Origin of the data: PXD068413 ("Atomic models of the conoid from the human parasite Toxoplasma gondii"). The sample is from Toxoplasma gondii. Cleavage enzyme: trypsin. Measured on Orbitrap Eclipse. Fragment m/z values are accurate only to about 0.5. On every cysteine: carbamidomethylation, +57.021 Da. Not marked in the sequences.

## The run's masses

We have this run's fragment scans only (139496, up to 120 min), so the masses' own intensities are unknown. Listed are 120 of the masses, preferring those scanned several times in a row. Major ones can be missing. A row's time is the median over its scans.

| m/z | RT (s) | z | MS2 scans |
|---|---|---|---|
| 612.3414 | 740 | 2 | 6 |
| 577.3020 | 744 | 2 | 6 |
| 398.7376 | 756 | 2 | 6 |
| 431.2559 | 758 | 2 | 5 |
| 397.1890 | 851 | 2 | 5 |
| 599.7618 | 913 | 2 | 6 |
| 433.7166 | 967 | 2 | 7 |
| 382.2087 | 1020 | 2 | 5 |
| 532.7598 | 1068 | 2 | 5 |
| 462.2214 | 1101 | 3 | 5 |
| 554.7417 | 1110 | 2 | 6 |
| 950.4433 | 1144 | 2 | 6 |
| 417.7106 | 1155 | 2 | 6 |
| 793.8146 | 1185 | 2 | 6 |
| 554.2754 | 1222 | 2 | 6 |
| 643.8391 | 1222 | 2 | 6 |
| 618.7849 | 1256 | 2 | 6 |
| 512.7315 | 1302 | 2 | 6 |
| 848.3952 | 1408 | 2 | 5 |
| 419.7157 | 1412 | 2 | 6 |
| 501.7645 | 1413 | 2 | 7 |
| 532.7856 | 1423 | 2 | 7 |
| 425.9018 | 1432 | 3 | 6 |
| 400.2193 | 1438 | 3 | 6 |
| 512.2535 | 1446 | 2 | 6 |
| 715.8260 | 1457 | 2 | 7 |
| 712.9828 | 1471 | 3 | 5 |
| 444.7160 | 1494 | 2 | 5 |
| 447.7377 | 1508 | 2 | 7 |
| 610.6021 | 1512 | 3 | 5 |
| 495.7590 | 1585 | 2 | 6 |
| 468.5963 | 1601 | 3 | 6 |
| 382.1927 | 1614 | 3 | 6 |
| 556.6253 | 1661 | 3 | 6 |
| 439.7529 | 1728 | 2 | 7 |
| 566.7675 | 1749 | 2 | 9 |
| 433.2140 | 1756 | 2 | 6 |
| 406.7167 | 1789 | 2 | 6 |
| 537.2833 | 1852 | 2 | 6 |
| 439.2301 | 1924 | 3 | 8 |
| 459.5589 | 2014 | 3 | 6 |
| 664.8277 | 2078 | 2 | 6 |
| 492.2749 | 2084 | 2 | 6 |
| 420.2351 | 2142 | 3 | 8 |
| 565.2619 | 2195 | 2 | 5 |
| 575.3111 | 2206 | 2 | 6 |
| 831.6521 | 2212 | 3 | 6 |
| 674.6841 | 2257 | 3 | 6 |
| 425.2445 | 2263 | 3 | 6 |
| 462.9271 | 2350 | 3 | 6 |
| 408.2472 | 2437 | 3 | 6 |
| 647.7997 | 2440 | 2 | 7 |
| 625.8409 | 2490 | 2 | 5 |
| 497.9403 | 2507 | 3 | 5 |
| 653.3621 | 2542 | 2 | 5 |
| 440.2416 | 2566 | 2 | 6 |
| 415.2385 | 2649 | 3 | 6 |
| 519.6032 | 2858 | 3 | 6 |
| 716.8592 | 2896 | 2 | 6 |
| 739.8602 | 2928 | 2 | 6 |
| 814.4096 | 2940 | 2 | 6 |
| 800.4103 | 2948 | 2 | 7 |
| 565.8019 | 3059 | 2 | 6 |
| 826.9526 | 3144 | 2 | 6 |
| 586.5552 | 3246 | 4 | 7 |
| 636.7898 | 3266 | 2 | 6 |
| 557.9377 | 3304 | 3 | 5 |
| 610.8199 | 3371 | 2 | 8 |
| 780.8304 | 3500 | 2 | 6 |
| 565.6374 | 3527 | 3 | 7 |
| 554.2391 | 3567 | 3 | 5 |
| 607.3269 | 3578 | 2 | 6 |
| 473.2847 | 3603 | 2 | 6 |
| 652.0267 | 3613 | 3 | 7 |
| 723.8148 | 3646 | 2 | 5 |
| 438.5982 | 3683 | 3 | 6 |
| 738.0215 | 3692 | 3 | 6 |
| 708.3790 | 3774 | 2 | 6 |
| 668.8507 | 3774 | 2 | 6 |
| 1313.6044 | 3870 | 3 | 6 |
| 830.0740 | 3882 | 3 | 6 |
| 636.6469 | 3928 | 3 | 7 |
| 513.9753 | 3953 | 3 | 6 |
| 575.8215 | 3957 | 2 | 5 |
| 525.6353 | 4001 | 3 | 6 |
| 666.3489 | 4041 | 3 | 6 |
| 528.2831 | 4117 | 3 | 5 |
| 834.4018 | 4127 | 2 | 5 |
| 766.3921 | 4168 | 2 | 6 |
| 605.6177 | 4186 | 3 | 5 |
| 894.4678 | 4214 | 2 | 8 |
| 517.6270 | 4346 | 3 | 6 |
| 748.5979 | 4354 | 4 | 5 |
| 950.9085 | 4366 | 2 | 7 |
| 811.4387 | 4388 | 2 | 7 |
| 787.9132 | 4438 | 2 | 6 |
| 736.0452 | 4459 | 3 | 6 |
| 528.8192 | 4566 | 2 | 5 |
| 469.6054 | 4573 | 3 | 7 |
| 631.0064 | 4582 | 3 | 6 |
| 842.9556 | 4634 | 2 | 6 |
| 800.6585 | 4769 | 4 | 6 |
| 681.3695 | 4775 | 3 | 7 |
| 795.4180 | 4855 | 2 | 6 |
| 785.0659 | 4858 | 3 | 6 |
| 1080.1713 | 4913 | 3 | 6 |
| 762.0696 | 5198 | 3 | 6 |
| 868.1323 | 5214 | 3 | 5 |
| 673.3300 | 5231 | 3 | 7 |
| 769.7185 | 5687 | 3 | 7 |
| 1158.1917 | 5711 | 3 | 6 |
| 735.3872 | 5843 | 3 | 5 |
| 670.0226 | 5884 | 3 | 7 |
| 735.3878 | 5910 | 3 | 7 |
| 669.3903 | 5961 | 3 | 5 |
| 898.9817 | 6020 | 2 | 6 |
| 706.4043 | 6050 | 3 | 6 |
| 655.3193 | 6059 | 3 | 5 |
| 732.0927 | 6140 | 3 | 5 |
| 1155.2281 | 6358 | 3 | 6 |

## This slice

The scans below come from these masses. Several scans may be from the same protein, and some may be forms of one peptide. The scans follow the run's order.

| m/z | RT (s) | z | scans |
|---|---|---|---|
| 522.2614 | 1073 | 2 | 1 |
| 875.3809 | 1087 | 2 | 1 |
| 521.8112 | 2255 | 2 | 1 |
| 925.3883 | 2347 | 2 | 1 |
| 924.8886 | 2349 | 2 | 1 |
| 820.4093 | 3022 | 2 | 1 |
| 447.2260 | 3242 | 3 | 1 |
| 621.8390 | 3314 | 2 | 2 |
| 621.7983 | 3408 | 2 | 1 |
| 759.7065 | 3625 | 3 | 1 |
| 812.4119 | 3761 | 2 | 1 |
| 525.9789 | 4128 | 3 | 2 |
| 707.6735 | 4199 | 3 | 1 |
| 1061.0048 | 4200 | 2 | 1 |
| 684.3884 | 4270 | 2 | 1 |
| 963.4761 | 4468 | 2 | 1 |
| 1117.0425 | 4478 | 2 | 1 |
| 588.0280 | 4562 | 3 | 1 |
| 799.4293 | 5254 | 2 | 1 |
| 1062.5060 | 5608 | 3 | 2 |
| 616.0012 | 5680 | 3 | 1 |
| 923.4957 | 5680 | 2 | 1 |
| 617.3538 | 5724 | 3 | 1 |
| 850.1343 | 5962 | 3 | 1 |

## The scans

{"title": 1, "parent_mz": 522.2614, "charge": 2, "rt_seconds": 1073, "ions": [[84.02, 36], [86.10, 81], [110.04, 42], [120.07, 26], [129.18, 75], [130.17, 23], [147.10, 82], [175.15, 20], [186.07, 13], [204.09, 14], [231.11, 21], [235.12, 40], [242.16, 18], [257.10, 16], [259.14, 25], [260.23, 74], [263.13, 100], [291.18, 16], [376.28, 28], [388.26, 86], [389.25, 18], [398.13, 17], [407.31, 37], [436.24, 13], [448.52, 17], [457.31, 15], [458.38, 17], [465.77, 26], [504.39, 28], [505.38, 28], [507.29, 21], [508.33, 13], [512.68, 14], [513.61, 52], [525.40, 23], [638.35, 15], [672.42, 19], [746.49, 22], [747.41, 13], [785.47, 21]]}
Peak labels:
| m/z | ion |
|---|---|
| 147.10 | y1 |
| 204.09 | y2 |
| 291.18 | y3 |
| 388.26 | y4 |
| 525.40 | y5 |
| 263.13 | y5²⁺ |
| 672.42 | y6 |
| 785.47 | y7 |
| 259.14 | b2 |
| 129.18 | y1-H2O |
| 507.29 | y5-H2O |
| 638.35 | b5-H2O |
| 231.11 | a2 |
| 513.61 | precursor-H2O²⁺ |
| 86.10 | immonium L/I |
| 110.04 | immonium H |
| 120.07 | immonium F |
| 389.25 | y4 iso1 |
Shortlist:
  EELFHPSGK	near certain

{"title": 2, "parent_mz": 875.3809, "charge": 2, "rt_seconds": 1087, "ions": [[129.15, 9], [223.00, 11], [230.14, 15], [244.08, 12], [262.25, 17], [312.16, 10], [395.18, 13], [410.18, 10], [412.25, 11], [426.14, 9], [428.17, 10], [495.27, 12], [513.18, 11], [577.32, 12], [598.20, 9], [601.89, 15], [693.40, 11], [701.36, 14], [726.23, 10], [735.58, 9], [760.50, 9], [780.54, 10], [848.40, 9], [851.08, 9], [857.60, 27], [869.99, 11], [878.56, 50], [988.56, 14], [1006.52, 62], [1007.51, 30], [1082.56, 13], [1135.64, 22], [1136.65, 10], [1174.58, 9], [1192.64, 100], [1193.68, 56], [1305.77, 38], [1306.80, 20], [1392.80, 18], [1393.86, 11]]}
Peak labels:
| m/z | ion |
|---|---|
| 262.25 | y2 |
| 693.40 | y7 |
| 780.54 | y8 |
| 1006.52 | y10 |
| 1135.64 | y11 |
| 1192.64 | y12 |
| 1305.77 | y13 |
| 1392.80 | y14 |
| 230.14 | b3 |
| 988.56 | y10-H2O |
| 1174.58 | y12-H2O |
| 428.17 | b5-NH3 |
| 1007.51 | y10 iso1 |
| 1136.65 | y11 iso1 |
| 1193.68 | y12 iso1 |
| 1306.80 | y13 iso1 |
| 1393.86 | y14 iso1 |
Shortlist:
  GGDQSLGEEPSSGSAESR	near certain

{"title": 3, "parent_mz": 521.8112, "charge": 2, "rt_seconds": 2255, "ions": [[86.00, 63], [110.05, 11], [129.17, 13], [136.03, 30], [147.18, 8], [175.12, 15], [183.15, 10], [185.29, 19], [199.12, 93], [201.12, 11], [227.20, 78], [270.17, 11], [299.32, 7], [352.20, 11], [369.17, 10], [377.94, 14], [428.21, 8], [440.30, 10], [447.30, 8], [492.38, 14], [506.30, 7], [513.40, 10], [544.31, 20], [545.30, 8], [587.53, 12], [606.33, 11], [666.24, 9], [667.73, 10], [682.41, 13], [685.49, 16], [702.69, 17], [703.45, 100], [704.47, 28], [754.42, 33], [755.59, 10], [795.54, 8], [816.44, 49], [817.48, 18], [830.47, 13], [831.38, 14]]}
Peak labels:
| m/z | ion |
|---|---|
| 147.18 | y1 |
| 606.33 | y5 |
| 703.45 | y6 |
| 352.20 | y6²⁺ |
| 816.44 | y7 |
| 227.20 | b2 |
| 666.24 | b6 |
| 129.17 | y1-H2O |
| 199.12 | a2 |
| 704.47 | y6 iso1 |
| 817.48 | y7 iso1 |
Shortlist:
  LLLPTQTEK	near certain

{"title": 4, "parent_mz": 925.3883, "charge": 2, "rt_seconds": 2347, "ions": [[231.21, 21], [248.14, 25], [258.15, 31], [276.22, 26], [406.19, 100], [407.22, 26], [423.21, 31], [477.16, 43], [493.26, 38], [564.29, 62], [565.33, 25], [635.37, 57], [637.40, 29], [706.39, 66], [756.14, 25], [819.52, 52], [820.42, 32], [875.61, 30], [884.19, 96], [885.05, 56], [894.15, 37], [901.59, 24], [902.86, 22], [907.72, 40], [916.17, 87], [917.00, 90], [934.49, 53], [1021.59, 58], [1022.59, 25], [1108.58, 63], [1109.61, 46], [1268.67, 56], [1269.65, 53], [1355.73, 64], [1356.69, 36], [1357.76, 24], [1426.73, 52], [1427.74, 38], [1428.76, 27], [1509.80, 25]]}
Peak labels:
| m/z | ion |
|---|---|
| 493.26 | y4 |
| 564.29 | y5 |
| 635.37 | y6 |
| 706.39 | y7 |
| 819.52 | y8 |
| 934.49 | y9 |
| 1021.59 | y10 |
| 1108.58 | y11 |
| 1268.67 | y12 |
| 1355.73 | y13 |
| 1426.73 | y14 |
| 276.22 | b2 |
| 423.21 | b3 |
| 258.15 | b2-H2O |
| 406.19 | b3-NH3 |
| 477.16 | b4-NH3 |
| 248.14 | a2 |
| 916.17 | precursor-H2O²⁺ |
| 407.22 | b3-NH3 iso1 |
| 565.33 | y5 iso1 |
| 820.42 | y8 iso1 |
| 1022.59 | y10 iso1 |
| 1109.61 | y11 iso1 |
| 1269.65 | y12 iso1 |
| 1427.74 | y14 iso1 |
Shortlist:
  QFM(ox)ASCSSDLAAACASR picked at isotope +1	near certain

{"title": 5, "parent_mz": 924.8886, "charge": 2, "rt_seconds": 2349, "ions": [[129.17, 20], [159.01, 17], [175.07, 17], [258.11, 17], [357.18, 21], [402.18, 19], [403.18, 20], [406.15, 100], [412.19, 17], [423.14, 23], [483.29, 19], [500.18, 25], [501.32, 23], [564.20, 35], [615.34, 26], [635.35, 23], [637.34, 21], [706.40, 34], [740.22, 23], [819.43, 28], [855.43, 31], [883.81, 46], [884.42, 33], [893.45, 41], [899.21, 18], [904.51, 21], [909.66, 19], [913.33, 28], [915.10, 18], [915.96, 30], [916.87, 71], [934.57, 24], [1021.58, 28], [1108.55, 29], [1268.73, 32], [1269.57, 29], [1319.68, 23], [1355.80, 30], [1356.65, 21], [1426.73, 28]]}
Peak labels:
| m/z | ion |
|---|---|
| 175.07 | y1 |
| 564.20 | y5 |
| 635.35 | y6 |
| 706.40 | y7 |
| 819.43 | y8 |
| 934.57 | y9 |
| 1021.58 | y10 |
| 1108.55 | y11 |
| 1268.73 | y12 |
| 1355.80 | y13 |
| 1426.73 | y14 |
| 423.14 | b3 |
| 258.11 | b2-H2O |
| 406.15 | b3-NH3 |
| 915.96 | precursor-H2O²⁺ |
| 916.87 | precursor-NH3²⁺ |
| 1269.57 | y12 iso1 |
Shortlist:
  QFM(ox)ASCSSDLAAACASR	near certain

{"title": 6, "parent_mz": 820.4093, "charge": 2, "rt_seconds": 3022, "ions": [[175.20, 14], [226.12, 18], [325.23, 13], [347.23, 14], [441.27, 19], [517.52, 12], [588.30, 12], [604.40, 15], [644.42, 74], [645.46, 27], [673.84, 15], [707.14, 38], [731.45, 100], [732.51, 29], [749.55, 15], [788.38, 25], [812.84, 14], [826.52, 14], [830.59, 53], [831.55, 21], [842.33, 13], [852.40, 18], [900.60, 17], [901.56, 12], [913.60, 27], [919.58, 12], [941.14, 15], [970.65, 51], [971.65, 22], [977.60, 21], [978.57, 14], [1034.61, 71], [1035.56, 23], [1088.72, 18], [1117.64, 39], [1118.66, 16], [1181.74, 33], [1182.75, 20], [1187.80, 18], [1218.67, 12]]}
Peak labels:
| m/z | ion |
|---|---|
| 175.20 | y1 |
| 347.23 | y3 |
| 644.42 | y6 |
| 731.45 | y7 |
| 830.59 | y8 |
| 977.60 | y9 |
| 1034.61 | y10 |
| 1181.74 | y11 |
| 749.55 | y15²⁺ |
| 226.12 | b3-H2O |
| 441.27 | b6-H2O |
| 588.30 | b7-H2O |
| 645.46 | y6 iso1 |
| 732.51 | y7 iso1 |
| 831.55 | y8 iso1 |
| 978.57 | y9 iso1 |
| 1035.56 | y10 iso1 |
| 1182.75 | y11 iso1 |
Shortlist:
  AATGGTFGM(ox)VSPSLTAR	near certain

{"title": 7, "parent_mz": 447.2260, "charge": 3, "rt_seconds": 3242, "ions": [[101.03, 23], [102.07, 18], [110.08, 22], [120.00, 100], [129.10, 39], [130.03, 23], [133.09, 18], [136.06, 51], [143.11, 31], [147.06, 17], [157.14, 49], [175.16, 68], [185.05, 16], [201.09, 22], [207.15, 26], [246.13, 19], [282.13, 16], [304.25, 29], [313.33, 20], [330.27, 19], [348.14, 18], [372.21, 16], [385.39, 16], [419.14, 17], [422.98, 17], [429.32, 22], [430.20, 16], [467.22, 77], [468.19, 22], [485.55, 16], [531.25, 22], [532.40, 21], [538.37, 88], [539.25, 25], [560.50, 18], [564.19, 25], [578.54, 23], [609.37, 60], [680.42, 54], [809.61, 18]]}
Peak labels:
| m/z | ion |
|---|---|
| 175.16 | y1 |
| 304.25 | y2 |
| 467.22 | y3 |
| 538.37 | y4 |
| 609.37 | y5 |
| 680.42 | y6 |
| 578.54 | y10²⁺ |
| 185.05 | b2 |
| 313.33 | b3 |
| 531.25 | b5 |
| 157.14 | y1-H2O or a2 |
| 120.00 | immonium F |
| 136.06 | immonium Y |
| 468.19 | y3 iso1 |
| 539.25 | y4 iso1 |
Shortlist:
  ALQFAEAAAYER	near certain

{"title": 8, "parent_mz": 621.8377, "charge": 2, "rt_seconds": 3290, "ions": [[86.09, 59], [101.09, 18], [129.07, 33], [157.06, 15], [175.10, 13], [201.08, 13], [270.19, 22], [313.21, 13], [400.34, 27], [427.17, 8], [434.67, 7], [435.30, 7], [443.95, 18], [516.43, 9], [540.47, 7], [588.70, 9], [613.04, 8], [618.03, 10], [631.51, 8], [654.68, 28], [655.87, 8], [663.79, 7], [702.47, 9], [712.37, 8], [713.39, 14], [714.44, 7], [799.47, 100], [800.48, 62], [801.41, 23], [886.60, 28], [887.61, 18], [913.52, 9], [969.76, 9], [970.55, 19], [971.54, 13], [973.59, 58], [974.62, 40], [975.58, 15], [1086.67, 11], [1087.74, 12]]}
Peak labels:
| m/z | ion |
|---|---|
| 175.10 | y1 |
| 516.43 | y4 |
| 631.51 | y5 |
| 702.47 | y6 |
| 799.47 | y7 |
| 400.34 | y7²⁺ |
| 886.60 | y8 |
| 443.95 | y8²⁺ |
| 973.59 | y9 |
| 1086.67 | y10 |
| 157.06 | b2 |
| 270.19 | b3 |
| 969.76 | b10 |
| 434.67 | y8-H2O²⁺ |
| 427.17 | b5-NH3 |
| 129.07 | a2 |
| 613.04 | precursor-H2O²⁺ |
| 86.09 | immonium L/I |
| 800.48 | y7 iso1 |
| 887.61 | y8 iso1 |
| 974.62 | y9 iso1 |
Shortlist:
  GVISSPADELVR	near certain

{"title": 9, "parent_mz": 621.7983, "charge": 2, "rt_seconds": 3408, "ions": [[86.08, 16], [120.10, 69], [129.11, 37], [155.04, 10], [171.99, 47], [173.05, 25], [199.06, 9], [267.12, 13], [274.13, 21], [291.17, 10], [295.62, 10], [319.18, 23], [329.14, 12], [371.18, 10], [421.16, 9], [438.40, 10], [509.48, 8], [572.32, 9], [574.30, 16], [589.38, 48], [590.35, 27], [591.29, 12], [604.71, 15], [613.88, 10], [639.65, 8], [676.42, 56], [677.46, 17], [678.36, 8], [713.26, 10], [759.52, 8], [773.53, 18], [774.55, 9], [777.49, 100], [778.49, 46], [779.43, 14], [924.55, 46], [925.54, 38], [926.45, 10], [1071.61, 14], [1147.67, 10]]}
Peak labels:
| m/z | ion |
|---|---|
| 329.14 | y3 |
| 589.38 | y5 |
| 676.42 | y6 |
| 777.49 | y7 |
| 924.55 | y8 |
| 1071.61 | y9 |
| 171.99 | b2 |
| 319.18 | b3 |
| 572.32 | y5-NH3 |
| 759.52 | y7-H2O |
| 155.04 | b2-NH3 |
| 291.17 | a3 |
| 120.10 | immonium F |
| 677.46 | y6 iso1 |
| 778.49 | y7 iso1 |
Shortlist:
  GNFFTSPYGPR	near certain

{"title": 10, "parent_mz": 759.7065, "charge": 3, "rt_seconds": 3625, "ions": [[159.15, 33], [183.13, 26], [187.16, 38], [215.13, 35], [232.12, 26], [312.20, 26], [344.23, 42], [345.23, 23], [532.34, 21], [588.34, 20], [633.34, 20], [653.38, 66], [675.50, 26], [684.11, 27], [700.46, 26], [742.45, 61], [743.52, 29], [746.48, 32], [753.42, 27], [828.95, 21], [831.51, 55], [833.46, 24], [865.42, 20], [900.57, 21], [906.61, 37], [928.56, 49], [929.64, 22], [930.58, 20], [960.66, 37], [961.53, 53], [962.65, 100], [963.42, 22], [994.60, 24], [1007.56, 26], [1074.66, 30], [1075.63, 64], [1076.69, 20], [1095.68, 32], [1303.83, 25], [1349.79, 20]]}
Peak labels:
| m/z | ion |
|---|---|
| 532.34 | y4 |
| 633.34 | y5 |
| 746.48 | y6 |
| 906.61 | y7 |
| 1007.56 | y8 |
| 1349.79 | y12 |
| 675.50 | y12²⁺ |
| 742.45 | b7 |
| 928.56 | b8 |
| 900.57 | a8 |
| 159.15 | immonium W |
| 743.52 | b7 iso1 |
| 929.64 | b8 iso1 |
Shortlist:
  RGVSDINWPSSATCLTTQQR	very likely

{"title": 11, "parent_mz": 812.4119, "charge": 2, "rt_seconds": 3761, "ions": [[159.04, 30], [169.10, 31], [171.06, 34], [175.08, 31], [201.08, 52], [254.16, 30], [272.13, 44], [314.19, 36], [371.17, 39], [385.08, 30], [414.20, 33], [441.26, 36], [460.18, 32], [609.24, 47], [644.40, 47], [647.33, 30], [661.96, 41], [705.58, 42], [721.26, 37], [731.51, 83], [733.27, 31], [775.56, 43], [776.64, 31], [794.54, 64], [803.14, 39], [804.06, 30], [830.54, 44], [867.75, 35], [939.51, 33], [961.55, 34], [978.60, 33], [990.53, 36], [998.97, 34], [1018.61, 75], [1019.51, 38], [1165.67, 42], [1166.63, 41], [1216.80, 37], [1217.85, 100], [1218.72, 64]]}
Relative to scan 6, the neutral mass is about 15.99 Da lighter. Recurring here: that scan's y1, y6, y7 and y8. Moved by the same mass: scan 6's y9 to 961.55, y10 to 1018.61, y11 to 1165.67.
Peak labels:
| m/z | ion |
|---|---|
| 175.08 | y1 |
| 644.40 | y6 |
| 731.51 | y7 |
| 830.54 | y8 |
| 961.55 | y9 |
| 1018.61 | y10 |
| 1165.67 | y11 |
| 794.54 | b9 |
| 441.26 | b6-H2O |
| 1019.51 | y10 iso1 |
Shortlist:
  AATGGTFGMVSPSLTAR	near certain

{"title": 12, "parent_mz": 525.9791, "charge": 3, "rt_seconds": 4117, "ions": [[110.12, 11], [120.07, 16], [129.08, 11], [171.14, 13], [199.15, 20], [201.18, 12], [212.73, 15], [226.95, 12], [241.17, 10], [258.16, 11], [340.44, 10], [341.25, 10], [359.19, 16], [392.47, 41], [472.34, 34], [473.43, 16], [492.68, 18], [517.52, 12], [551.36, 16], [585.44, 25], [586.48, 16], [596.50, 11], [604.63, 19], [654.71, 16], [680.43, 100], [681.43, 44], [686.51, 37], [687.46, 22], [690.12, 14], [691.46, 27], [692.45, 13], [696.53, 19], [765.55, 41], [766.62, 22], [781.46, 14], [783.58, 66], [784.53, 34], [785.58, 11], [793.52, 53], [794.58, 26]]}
Peak labels:
| m/z | ion |
|---|---|
| 359.19 | y3 |
| 472.34 | y4 |
| 585.44 | y5 |
| 686.51 | y6 |
| 783.58 | y7 |
| 392.47 | y7²⁺ |
| 492.68 | y13³⁺ |
| 258.16 | b2 |
| 226.95 | b4²⁺ |
| 551.36 | b5 |
| 680.43 | b6 |
| 793.52 | b7 |
| 241.17 | b2-NH3 |
| 681.43 | b6 iso1 |
| 784.53 | y7 iso1 |
| 794.58 | b7 iso1 |
Shortlist:
  TRPPVELPTLLSPR	near certain

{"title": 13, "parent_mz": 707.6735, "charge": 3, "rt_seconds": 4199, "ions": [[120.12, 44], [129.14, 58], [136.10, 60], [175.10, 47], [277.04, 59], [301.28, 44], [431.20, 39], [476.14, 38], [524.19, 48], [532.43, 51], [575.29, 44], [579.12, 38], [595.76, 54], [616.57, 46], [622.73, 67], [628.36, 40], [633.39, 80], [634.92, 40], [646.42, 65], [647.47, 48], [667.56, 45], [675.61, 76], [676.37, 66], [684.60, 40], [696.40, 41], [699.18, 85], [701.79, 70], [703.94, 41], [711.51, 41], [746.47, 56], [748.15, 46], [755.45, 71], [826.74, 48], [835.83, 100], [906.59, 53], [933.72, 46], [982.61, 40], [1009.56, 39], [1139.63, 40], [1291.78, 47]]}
Relative to scan 10, this peptide measures about 156.10 Da lighter. Shared peaks include that scan's y4, y5, y6, y7 and y12²⁺.
Peak labels:
| m/z | ion |
|---|---|
| 175.10 | y1 |
| 431.20 | y3 |
| 532.43 | y4 |
| 633.39 | y5 |
| 746.47 | y6 |
| 906.59 | y7 |
| 675.61 | y12²⁺ |
| 129.14 | a2 |
| 701.79 | precursor-H2O³⁺ |
Shortlist:
  GVSDINWPSSATCLTTQQR	very likely

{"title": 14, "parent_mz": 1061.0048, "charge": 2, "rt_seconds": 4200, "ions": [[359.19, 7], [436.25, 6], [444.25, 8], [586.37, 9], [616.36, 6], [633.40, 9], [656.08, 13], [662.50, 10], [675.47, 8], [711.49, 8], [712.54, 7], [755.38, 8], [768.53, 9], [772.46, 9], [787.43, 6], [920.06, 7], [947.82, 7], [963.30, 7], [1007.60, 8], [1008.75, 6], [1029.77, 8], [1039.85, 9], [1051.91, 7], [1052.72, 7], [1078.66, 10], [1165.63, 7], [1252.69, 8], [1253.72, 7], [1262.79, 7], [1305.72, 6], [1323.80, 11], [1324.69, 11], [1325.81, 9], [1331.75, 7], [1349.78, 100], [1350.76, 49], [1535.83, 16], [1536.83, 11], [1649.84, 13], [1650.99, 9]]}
Against scan 10, this peptide measures about 156.10 Da lighter. The peaks in common include scan 10's y5, y8, y12 and y12²⁺. Moved by the same mass: that scan's b7 to 586.37 (b6 here), b8 to 772.46 (b7 here).
Peak labels:
| m/z | ion |
|---|---|
| 633.40 | y5 |
| 1007.60 | y8 |
| 1078.66 | y9 |
| 1165.63 | y10 |
| 1252.69 | y11 |
| 1349.78 | y12 |
| 675.47 | y12²⁺ |
| 1535.83 | y13 |
| 768.53 | y13²⁺ |
| 1649.84 | y14 |
| 359.19 | b4 |
| 586.37 | b6 |
| 772.46 | b7 |
| 616.36 | y5-NH3 |
| 1331.75 | y12-H2O |
| 755.38 | b7-NH3 |
| 444.25 | a5 |
| 1008.75 | y8 iso1 |
| 1253.72 | y11 iso1 |
| 1350.76 | y12 iso1 |
| 1536.83 | y13 iso1 |
| 1650.99 | y14 iso1 |
Shortlist:
  GVSDINWPSSATCLTTQQR	near certain

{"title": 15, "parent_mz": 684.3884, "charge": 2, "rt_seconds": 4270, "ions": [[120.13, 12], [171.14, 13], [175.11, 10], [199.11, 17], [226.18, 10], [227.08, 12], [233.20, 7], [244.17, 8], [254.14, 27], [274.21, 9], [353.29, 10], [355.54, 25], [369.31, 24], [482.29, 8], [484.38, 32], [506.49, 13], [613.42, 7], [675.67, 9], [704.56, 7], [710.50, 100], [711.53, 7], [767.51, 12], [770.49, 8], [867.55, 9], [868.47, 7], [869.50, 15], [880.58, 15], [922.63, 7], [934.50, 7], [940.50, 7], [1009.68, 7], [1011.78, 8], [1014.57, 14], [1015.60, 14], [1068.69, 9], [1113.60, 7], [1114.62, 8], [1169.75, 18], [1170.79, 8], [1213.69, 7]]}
Peak labels:
| m/z | ion |
|---|---|
| 175.11 | y1 |
| 369.31 | y3 |
| 482.29 | y4 |
| 710.50 | y6 |
| 767.51 | y7 |
| 1011.78 | y9 |
| 506.49 | y9²⁺ |
| 1068.69 | y10 |
| 1169.75 | y11 |
| 199.11 | b2 |
| 254.14 | y2-H2O |
| 770.49 | b8-NH3 |
| 171.14 | a2 |
| 675.67 | precursor-H2O²⁺ |
| 120.13 | immonium F |
| 711.53 | y6 iso1 |
| 1170.79 | y11 iso1 |
Shortlist:
  VVTGPFGEVLPPR	near certain

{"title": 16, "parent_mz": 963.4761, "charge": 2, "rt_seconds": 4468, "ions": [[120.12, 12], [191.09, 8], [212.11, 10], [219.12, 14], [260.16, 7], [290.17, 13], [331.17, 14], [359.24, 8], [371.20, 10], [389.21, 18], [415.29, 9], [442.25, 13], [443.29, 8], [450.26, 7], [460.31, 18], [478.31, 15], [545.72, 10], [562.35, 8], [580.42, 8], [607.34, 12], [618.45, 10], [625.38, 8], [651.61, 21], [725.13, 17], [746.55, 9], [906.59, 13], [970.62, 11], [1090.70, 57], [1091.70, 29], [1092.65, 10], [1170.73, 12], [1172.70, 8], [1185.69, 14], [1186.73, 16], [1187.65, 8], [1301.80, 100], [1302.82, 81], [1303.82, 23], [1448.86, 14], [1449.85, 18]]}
Peak labels:
| m/z | ion |
|---|---|
| 260.16 | y2 |
| 618.45 | y6 |
| 746.55 | y8 |
| 906.59 | y9 |
| 1090.70 | y11 |
| 1301.80 | y13 |
| 651.61 | y13²⁺ |
| 1448.86 | y14 |
| 725.13 | y14²⁺ |
| 219.12 | b2 |
| 478.31 | b5 |
| 625.38 | b6 |
| 1186.73 | y12-H2O |
| 389.21 | b4-H2O |
| 460.31 | b5-H2O |
| 607.34 | b6-H2O |
| 191.09 | a2 |
| 450.26 | a5 |
| 120.12 | immonium F |
| 1091.70 | y11 iso1 |
| 1302.82 | y13 iso1 |
Shortlist:
  AFSTAFPNPSCGASSLALK	near certain

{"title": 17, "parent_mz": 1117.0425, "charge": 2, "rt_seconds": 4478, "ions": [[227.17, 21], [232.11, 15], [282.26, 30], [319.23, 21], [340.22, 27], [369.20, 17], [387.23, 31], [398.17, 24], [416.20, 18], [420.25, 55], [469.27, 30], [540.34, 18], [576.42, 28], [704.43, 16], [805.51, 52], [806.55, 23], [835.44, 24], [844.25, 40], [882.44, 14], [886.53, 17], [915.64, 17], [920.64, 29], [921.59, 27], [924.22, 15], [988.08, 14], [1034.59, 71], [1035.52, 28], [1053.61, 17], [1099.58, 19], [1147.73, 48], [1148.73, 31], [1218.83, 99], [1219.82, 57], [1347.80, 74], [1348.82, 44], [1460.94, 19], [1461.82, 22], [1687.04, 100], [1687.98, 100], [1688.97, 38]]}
Peak labels:
| m/z | ion |
|---|---|
| 232.11 | y2 |
| 319.23 | y3 |
| 420.25 | y4 |
| 576.42 | y6 |
| 704.43 | y7 |
| 805.51 | y8 |
| 920.64 | y9 |
| 1034.59 | y10 |
| 1147.73 | y11 |
| 1218.83 | y12 |
| 1347.80 | y13 |
| 1460.94 | y14 |
| 1687.04 | y16 |
| 844.25 | y16²⁺ |
| 924.22 | y17²⁺ |
| 387.23 | b4 |
| 886.53 | b8 |
| 282.26 | b3-H2O |
| 369.20 | b4-H2O |
| 806.55 | y8 iso1 |
| 1035.52 | y10 iso1 |
| 1148.73 | y11 iso1 |
| 1219.82 | y12 iso1 |
| 1348.82 | y13 iso1 |
| 1687.98 | y16 iso1 |
Shortlist:
  VSLSCPELEALNDTQGVTSGR	near certain

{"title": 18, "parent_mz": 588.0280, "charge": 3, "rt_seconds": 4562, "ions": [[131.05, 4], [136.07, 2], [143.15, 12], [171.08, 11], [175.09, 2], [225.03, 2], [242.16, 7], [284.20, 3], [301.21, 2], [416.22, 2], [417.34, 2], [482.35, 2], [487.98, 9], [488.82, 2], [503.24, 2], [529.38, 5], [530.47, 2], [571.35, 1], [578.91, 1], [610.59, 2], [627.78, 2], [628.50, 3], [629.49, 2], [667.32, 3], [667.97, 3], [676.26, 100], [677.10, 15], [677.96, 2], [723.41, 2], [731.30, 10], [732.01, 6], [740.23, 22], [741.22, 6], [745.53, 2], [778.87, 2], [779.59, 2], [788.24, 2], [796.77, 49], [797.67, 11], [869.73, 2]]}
Peak labels:
| m/z | ion |
|---|---|
| 175.09 | y1 |
| 529.38 | y4 |
| 628.50 | y5 |
| 676.26 | y11²⁺ |
| 740.23 | y12²⁺ |
| 796.77 | y13²⁺ |
| 171.08 | b2 |
| 284.20 | b3 |
| 487.98 | y12-H2O³⁺ or y12-NH3³⁺ |
| 731.30 | y12-H2O²⁺ or y12-NH3²⁺ |
| 530.47 | y4 iso1 |
Shortlist:
  AVLQPLRDQLVLLQR	near certain

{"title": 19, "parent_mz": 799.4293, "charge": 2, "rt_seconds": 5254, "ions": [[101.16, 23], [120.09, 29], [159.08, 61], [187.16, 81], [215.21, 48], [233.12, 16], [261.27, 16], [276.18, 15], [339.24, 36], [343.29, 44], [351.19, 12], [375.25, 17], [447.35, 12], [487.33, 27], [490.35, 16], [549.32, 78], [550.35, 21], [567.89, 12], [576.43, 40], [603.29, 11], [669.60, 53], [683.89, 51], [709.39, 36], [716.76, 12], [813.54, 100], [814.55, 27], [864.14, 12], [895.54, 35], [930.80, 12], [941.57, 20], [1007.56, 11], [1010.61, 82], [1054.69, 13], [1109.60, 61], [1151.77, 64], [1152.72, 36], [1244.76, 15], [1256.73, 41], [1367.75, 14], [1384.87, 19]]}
Peak labels:
| m/z | ion |
|---|---|
| 487.33 | y5 |
| 813.54 | y8 |
| 941.57 | y9 |
| 1054.69 | y10 |
| 1151.77 | y11 |
| 576.43 | y11²⁺ |
| 669.60 | y12²⁺ |
| 261.27 | b2 |
| 447.35 | b3 |
| 233.12 | a2 |
| 159.08 | immonium W |
| 814.55 | y8 iso1 |
| 1152.72 | y11 iso1 |
Shortlist:
  FIWPLQPNN(deam)GAALR	very likely
  FIWPLQPN(deam)NGAALR	long shot
Same sequence; the site is what is uncertain.

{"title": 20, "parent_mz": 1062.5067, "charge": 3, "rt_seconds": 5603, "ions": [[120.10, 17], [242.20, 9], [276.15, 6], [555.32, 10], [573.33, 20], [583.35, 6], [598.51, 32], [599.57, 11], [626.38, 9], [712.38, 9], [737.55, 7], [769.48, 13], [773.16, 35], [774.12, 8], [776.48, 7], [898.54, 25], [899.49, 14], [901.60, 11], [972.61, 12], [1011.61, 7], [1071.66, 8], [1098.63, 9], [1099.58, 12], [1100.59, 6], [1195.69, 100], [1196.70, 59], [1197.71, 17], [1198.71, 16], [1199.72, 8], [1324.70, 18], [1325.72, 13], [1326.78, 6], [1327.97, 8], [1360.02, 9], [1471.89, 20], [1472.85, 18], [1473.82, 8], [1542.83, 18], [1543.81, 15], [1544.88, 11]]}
Peak labels:
| m/z | ion |
|---|---|
| 583.35 | y5 |
| 712.38 | y6 |
| 898.54 | y8 |
| 1011.61 | y9 |
| 1098.63 | y10 |
| 1195.69 | y11 |
| 598.51 | y11²⁺ |
| 1324.70 | y12 |
| 1471.89 | y13 |
| 1542.83 | y14 |
| 242.20 | b2 |
| 573.33 | b5 |
| 769.48 | b7 |
| 1099.58 | b11 |
| 737.55 | b14²⁺ |
| 773.16 | b15²⁺ |
| 555.32 | b5-H2O |
| 1071.66 | a11 |
| 120.10 | immonium F |
| 899.49 | y8 iso1 |
| 1100.59 | b11 iso1 |
| 1196.70 | y11 iso1 |
| 1325.72 | y12 iso1 |
| 1543.81 | y14 iso1 |
Shortlist:
  IQDSEPVGGSEVFQAVAFEPSIGEESSFSR	near certain

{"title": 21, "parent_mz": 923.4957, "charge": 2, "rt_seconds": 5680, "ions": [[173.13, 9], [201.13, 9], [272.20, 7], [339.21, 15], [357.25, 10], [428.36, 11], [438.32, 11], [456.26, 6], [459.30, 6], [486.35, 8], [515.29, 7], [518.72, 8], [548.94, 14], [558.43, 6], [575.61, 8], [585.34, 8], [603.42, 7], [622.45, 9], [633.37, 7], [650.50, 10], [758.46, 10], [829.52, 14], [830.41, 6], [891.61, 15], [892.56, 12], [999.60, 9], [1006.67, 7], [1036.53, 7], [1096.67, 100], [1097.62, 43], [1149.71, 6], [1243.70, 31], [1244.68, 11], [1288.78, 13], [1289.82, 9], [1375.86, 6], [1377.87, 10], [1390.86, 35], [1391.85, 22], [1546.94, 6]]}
Peak labels:
| m/z | ion |
|---|---|
| 428.36 | y4 |
| 515.29 | y5 |
| 758.46 | y8 |
| 999.60 | y11 |
| 1096.67 | y12 |
| 548.94 | y12²⁺ |
| 1243.70 | y13 |
| 622.45 | y13²⁺ |
| 1390.86 | y14 |
| 1546.94 | y16 |
| 201.13 | b2 |
| 357.25 | b4 |
| 456.26 | b5 |
| 603.42 | b6 |
| 339.21 | b4-H2O |
| 438.32 | b5-H2O |
| 585.34 | b6-H2O |
| 173.13 | a2 |
| 272.20 | a3 |
| 829.52 | y9 or b8-H2O |
| 1097.62 | y12 iso1 |
| 1244.68 | y13 iso1 |
| 1391.85 | y14 iso1 |
Shortlist:
  SLVGVFFPGIAGGESPGVR	near certain

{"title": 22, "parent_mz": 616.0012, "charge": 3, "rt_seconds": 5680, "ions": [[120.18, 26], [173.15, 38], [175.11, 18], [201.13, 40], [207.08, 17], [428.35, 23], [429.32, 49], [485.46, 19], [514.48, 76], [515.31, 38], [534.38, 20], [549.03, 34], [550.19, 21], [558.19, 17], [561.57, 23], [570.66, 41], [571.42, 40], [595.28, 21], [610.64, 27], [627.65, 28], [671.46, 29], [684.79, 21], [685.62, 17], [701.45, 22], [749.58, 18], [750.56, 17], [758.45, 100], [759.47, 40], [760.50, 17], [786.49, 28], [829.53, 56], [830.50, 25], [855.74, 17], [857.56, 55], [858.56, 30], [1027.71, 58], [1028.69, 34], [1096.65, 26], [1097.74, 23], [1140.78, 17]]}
The same neutral mass as scan 21, in a different charge state and at about the same time. Shared peaks include that scan's b2, y4, y5, y8, y12 and y12²⁺.
Peak labels:
| m/z | ion |
|---|---|
| 175.11 | y1 |
| 428.35 | y4 |
| 515.31 | y5 |
| 701.45 | y7 |
| 758.45 | y8 |
| 1096.65 | y12 |
| 549.03 | y12²⁺ |
| 201.13 | b2 |
| 749.58 | b16-H2O²⁺ |
| 173.15 | a2 |
| 829.53 | y9 or b8-H2O |
| 120.18 | immonium F |
| 759.47 | y8 iso1 |
| 1097.74 | y12 iso1 |
Shortlist:
  SLVGVFFPGIAGGESPGVR	very likely

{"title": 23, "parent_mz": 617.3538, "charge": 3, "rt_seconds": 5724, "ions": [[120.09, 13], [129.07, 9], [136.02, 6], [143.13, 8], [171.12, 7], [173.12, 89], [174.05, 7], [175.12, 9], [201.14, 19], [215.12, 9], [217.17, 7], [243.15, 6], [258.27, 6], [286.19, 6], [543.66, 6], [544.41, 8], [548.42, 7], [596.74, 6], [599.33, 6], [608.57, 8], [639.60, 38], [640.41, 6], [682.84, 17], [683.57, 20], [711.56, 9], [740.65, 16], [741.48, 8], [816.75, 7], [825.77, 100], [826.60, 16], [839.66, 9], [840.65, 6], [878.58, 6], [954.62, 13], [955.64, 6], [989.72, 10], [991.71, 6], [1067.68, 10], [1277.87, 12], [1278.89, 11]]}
Peak labels:
| m/z | ion |
|---|---|
| 175.12 | y1 |
| 548.42 | y4 |
| 711.56 | y5 |
| 839.66 | y6 |
| 954.62 | y7 |
| 1067.68 | y8 |
| 1277.87 | y10 |
| 639.60 | y10²⁺ |
| 682.84 | y11²⁺ |
| 740.65 | y12²⁺ |
| 825.77 | y14²⁺ |
| 201.14 | b2 |
| 258.27 | b3 |
| 816.75 | y14-H2O²⁺ |
| 878.58 | b9-H2O |
| 173.12 | a2 |
| 120.09 | immonium F |
| 136.02 | immonium Y |
| 955.64 | y7 iso1 |
| 1278.89 | y10 iso1 |
Shortlist:
  TVGLDSPLLDKYLLFR	near certain

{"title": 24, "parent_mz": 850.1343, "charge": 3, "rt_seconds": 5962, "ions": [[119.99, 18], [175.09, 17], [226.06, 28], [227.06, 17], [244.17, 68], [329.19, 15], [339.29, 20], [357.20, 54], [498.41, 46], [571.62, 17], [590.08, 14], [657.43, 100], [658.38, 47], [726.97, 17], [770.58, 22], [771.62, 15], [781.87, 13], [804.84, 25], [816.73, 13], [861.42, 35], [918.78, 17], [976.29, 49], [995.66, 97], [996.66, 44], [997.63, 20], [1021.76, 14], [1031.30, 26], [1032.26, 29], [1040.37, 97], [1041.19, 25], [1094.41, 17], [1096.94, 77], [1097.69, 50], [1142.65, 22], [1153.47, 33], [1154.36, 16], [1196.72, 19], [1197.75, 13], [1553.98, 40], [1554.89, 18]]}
Peak labels:
| m/z | ion |
|---|---|
| 175.09 | y1 |
| 657.43 | y6 |
| 770.58 | y7 |
| 995.66 | y9 |
| 498.41 | y9²⁺ |
| 1142.65 | y10 |
| 804.84 | y14²⁺ |
| 861.42 | y15²⁺ |
| 918.78 | y16²⁺ |
| 976.29 | y17²⁺ |
| 1040.37 | y18²⁺ |
| 1096.94 | y19²⁺ |
| 1153.47 | y20²⁺ |
| 244.17 | b2 |
| 357.20 | b3 |
| 1196.72 | b10 |
| 1553.98 | b13 |
| 339.29 | b3-H2O |
| 590.08 | b10-H2O²⁺ |
| 1021.76 | b18-H2O²⁺ |
| 329.19 | a3 or y6²⁺ |
| 658.38 | y6 iso1 |
| 996.66 | y9 iso1 |
| 1197.75 | b10 iso1 |
| 1554.89 | b13 iso1 |
Shortlist:
  DQLLQDDLRVPLFPQLPASVQR	near certain

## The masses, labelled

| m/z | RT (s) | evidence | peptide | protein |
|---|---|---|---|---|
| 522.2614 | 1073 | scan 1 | EELFHPSGK | Uncharacterized protein (A0A7J6JWS0) |
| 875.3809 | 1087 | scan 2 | GGDQSLGEEPSSGSAESR | Transmembrane protein (A0A125YTH2) |
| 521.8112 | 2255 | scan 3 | LLLPTQTEK | Transmembrane protein (A0A125YTH2) |
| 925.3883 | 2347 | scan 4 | QFM(ox)ASCSSDLAAACASR picked at isotope +1 | Transmembrane protein (A0A125YTH2) |
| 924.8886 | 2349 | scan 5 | QFM(ox)ASCSSDLAAACASR | Transmembrane protein (A0A125YTH2) |
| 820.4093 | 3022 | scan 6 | AATGGTFGM(ox)VSPSLTAR | Transmembrane protein (A0A125YTH2) |
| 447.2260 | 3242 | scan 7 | ALQFAEAAAYER | Transmembrane protein (A0A125YTH2) |
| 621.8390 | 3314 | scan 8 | GVISSPADELVR | Transmembrane protein (A0A125YTH2) |
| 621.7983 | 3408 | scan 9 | GNFFTSPYGPR | Transmembrane protein (A0A125YTH2) |
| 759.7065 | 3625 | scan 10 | RGVSDINWPSSATCLTTQQR | Transmembrane protein (A0A125YTH2) |
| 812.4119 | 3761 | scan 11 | AATGGTFGMVSPSLTAR | Transmembrane protein (A0A125YTH2) |
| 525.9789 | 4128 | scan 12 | TRPPVELPTLLSPR | Transmembrane protein (A0A125YTH2) |
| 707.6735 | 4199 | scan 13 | GVSDINWPSSATCLTTQQR | Transmembrane protein (A0A125YTH2) |
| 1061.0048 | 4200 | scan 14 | GVSDINWPSSATCLTTQQR | Transmembrane protein (A0A125YTH2) |
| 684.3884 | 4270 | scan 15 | VVTGPFGEVLPPR | Uncharacterized protein (A0A7J6JWS0) |
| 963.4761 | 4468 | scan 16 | AFSTAFPNPSCGASSLALK | Transmembrane protein (A0A125YTH2) |
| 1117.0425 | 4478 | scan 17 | VSLSCPELEALNDTQGVTSGR | Uncharacterized protein (A0A7J6JWS0) |
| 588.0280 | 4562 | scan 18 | AVLQPLRDQLVLLQR | Transmembrane protein (A0A125YTH2) |
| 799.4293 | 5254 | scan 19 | FIWPLQPNN(deam)GAALR (site uncertain) | Uncharacterized protein (A0A7J6JWS0) |
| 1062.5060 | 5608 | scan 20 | IQDSEPVGGSEVFQAVAFEPSIGEESSFSR | Transmembrane protein (A0A125YTH2) |
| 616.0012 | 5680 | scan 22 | SLVGVFFPGIAGGESPGVR | Transmembrane protein (A0A125YTH2) |
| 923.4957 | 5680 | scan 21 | SLVGVFFPGIAGGESPGVR | Transmembrane protein (A0A125YTH2) |
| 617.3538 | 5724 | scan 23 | TVGLDSPLLDKYLLFR | Transmembrane protein (A0A125YTH2) |
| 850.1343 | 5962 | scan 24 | DQLLQDDLRVPLFPQLPASVQR | Transmembrane protein (A0A125YTH2) |

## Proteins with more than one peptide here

- Scans 1, 15, 17 and 19: 4 peptides of Uncharacterized protein (TGRH88_054170, A0A7J6JWS0). These scans cover residues 260-268, 493-506 and 591-624 of its 655 residues.
- Scans 2, 3, 4, 5, 6, 7, 8, 9, 10, 11, 12, 13, 14, 16, 18, 20, 21, 22, 23 and 24: 16 peptides of Transmembrane protein (TGME49_258860, A0A125YTH2). These scans cover residues 82-97, 197-218, 259-277, 301-326, 369-379, 414-430, 434-450, 489-552, 624-643, 645-653, 774-791 and 831-842 of its 976 residues.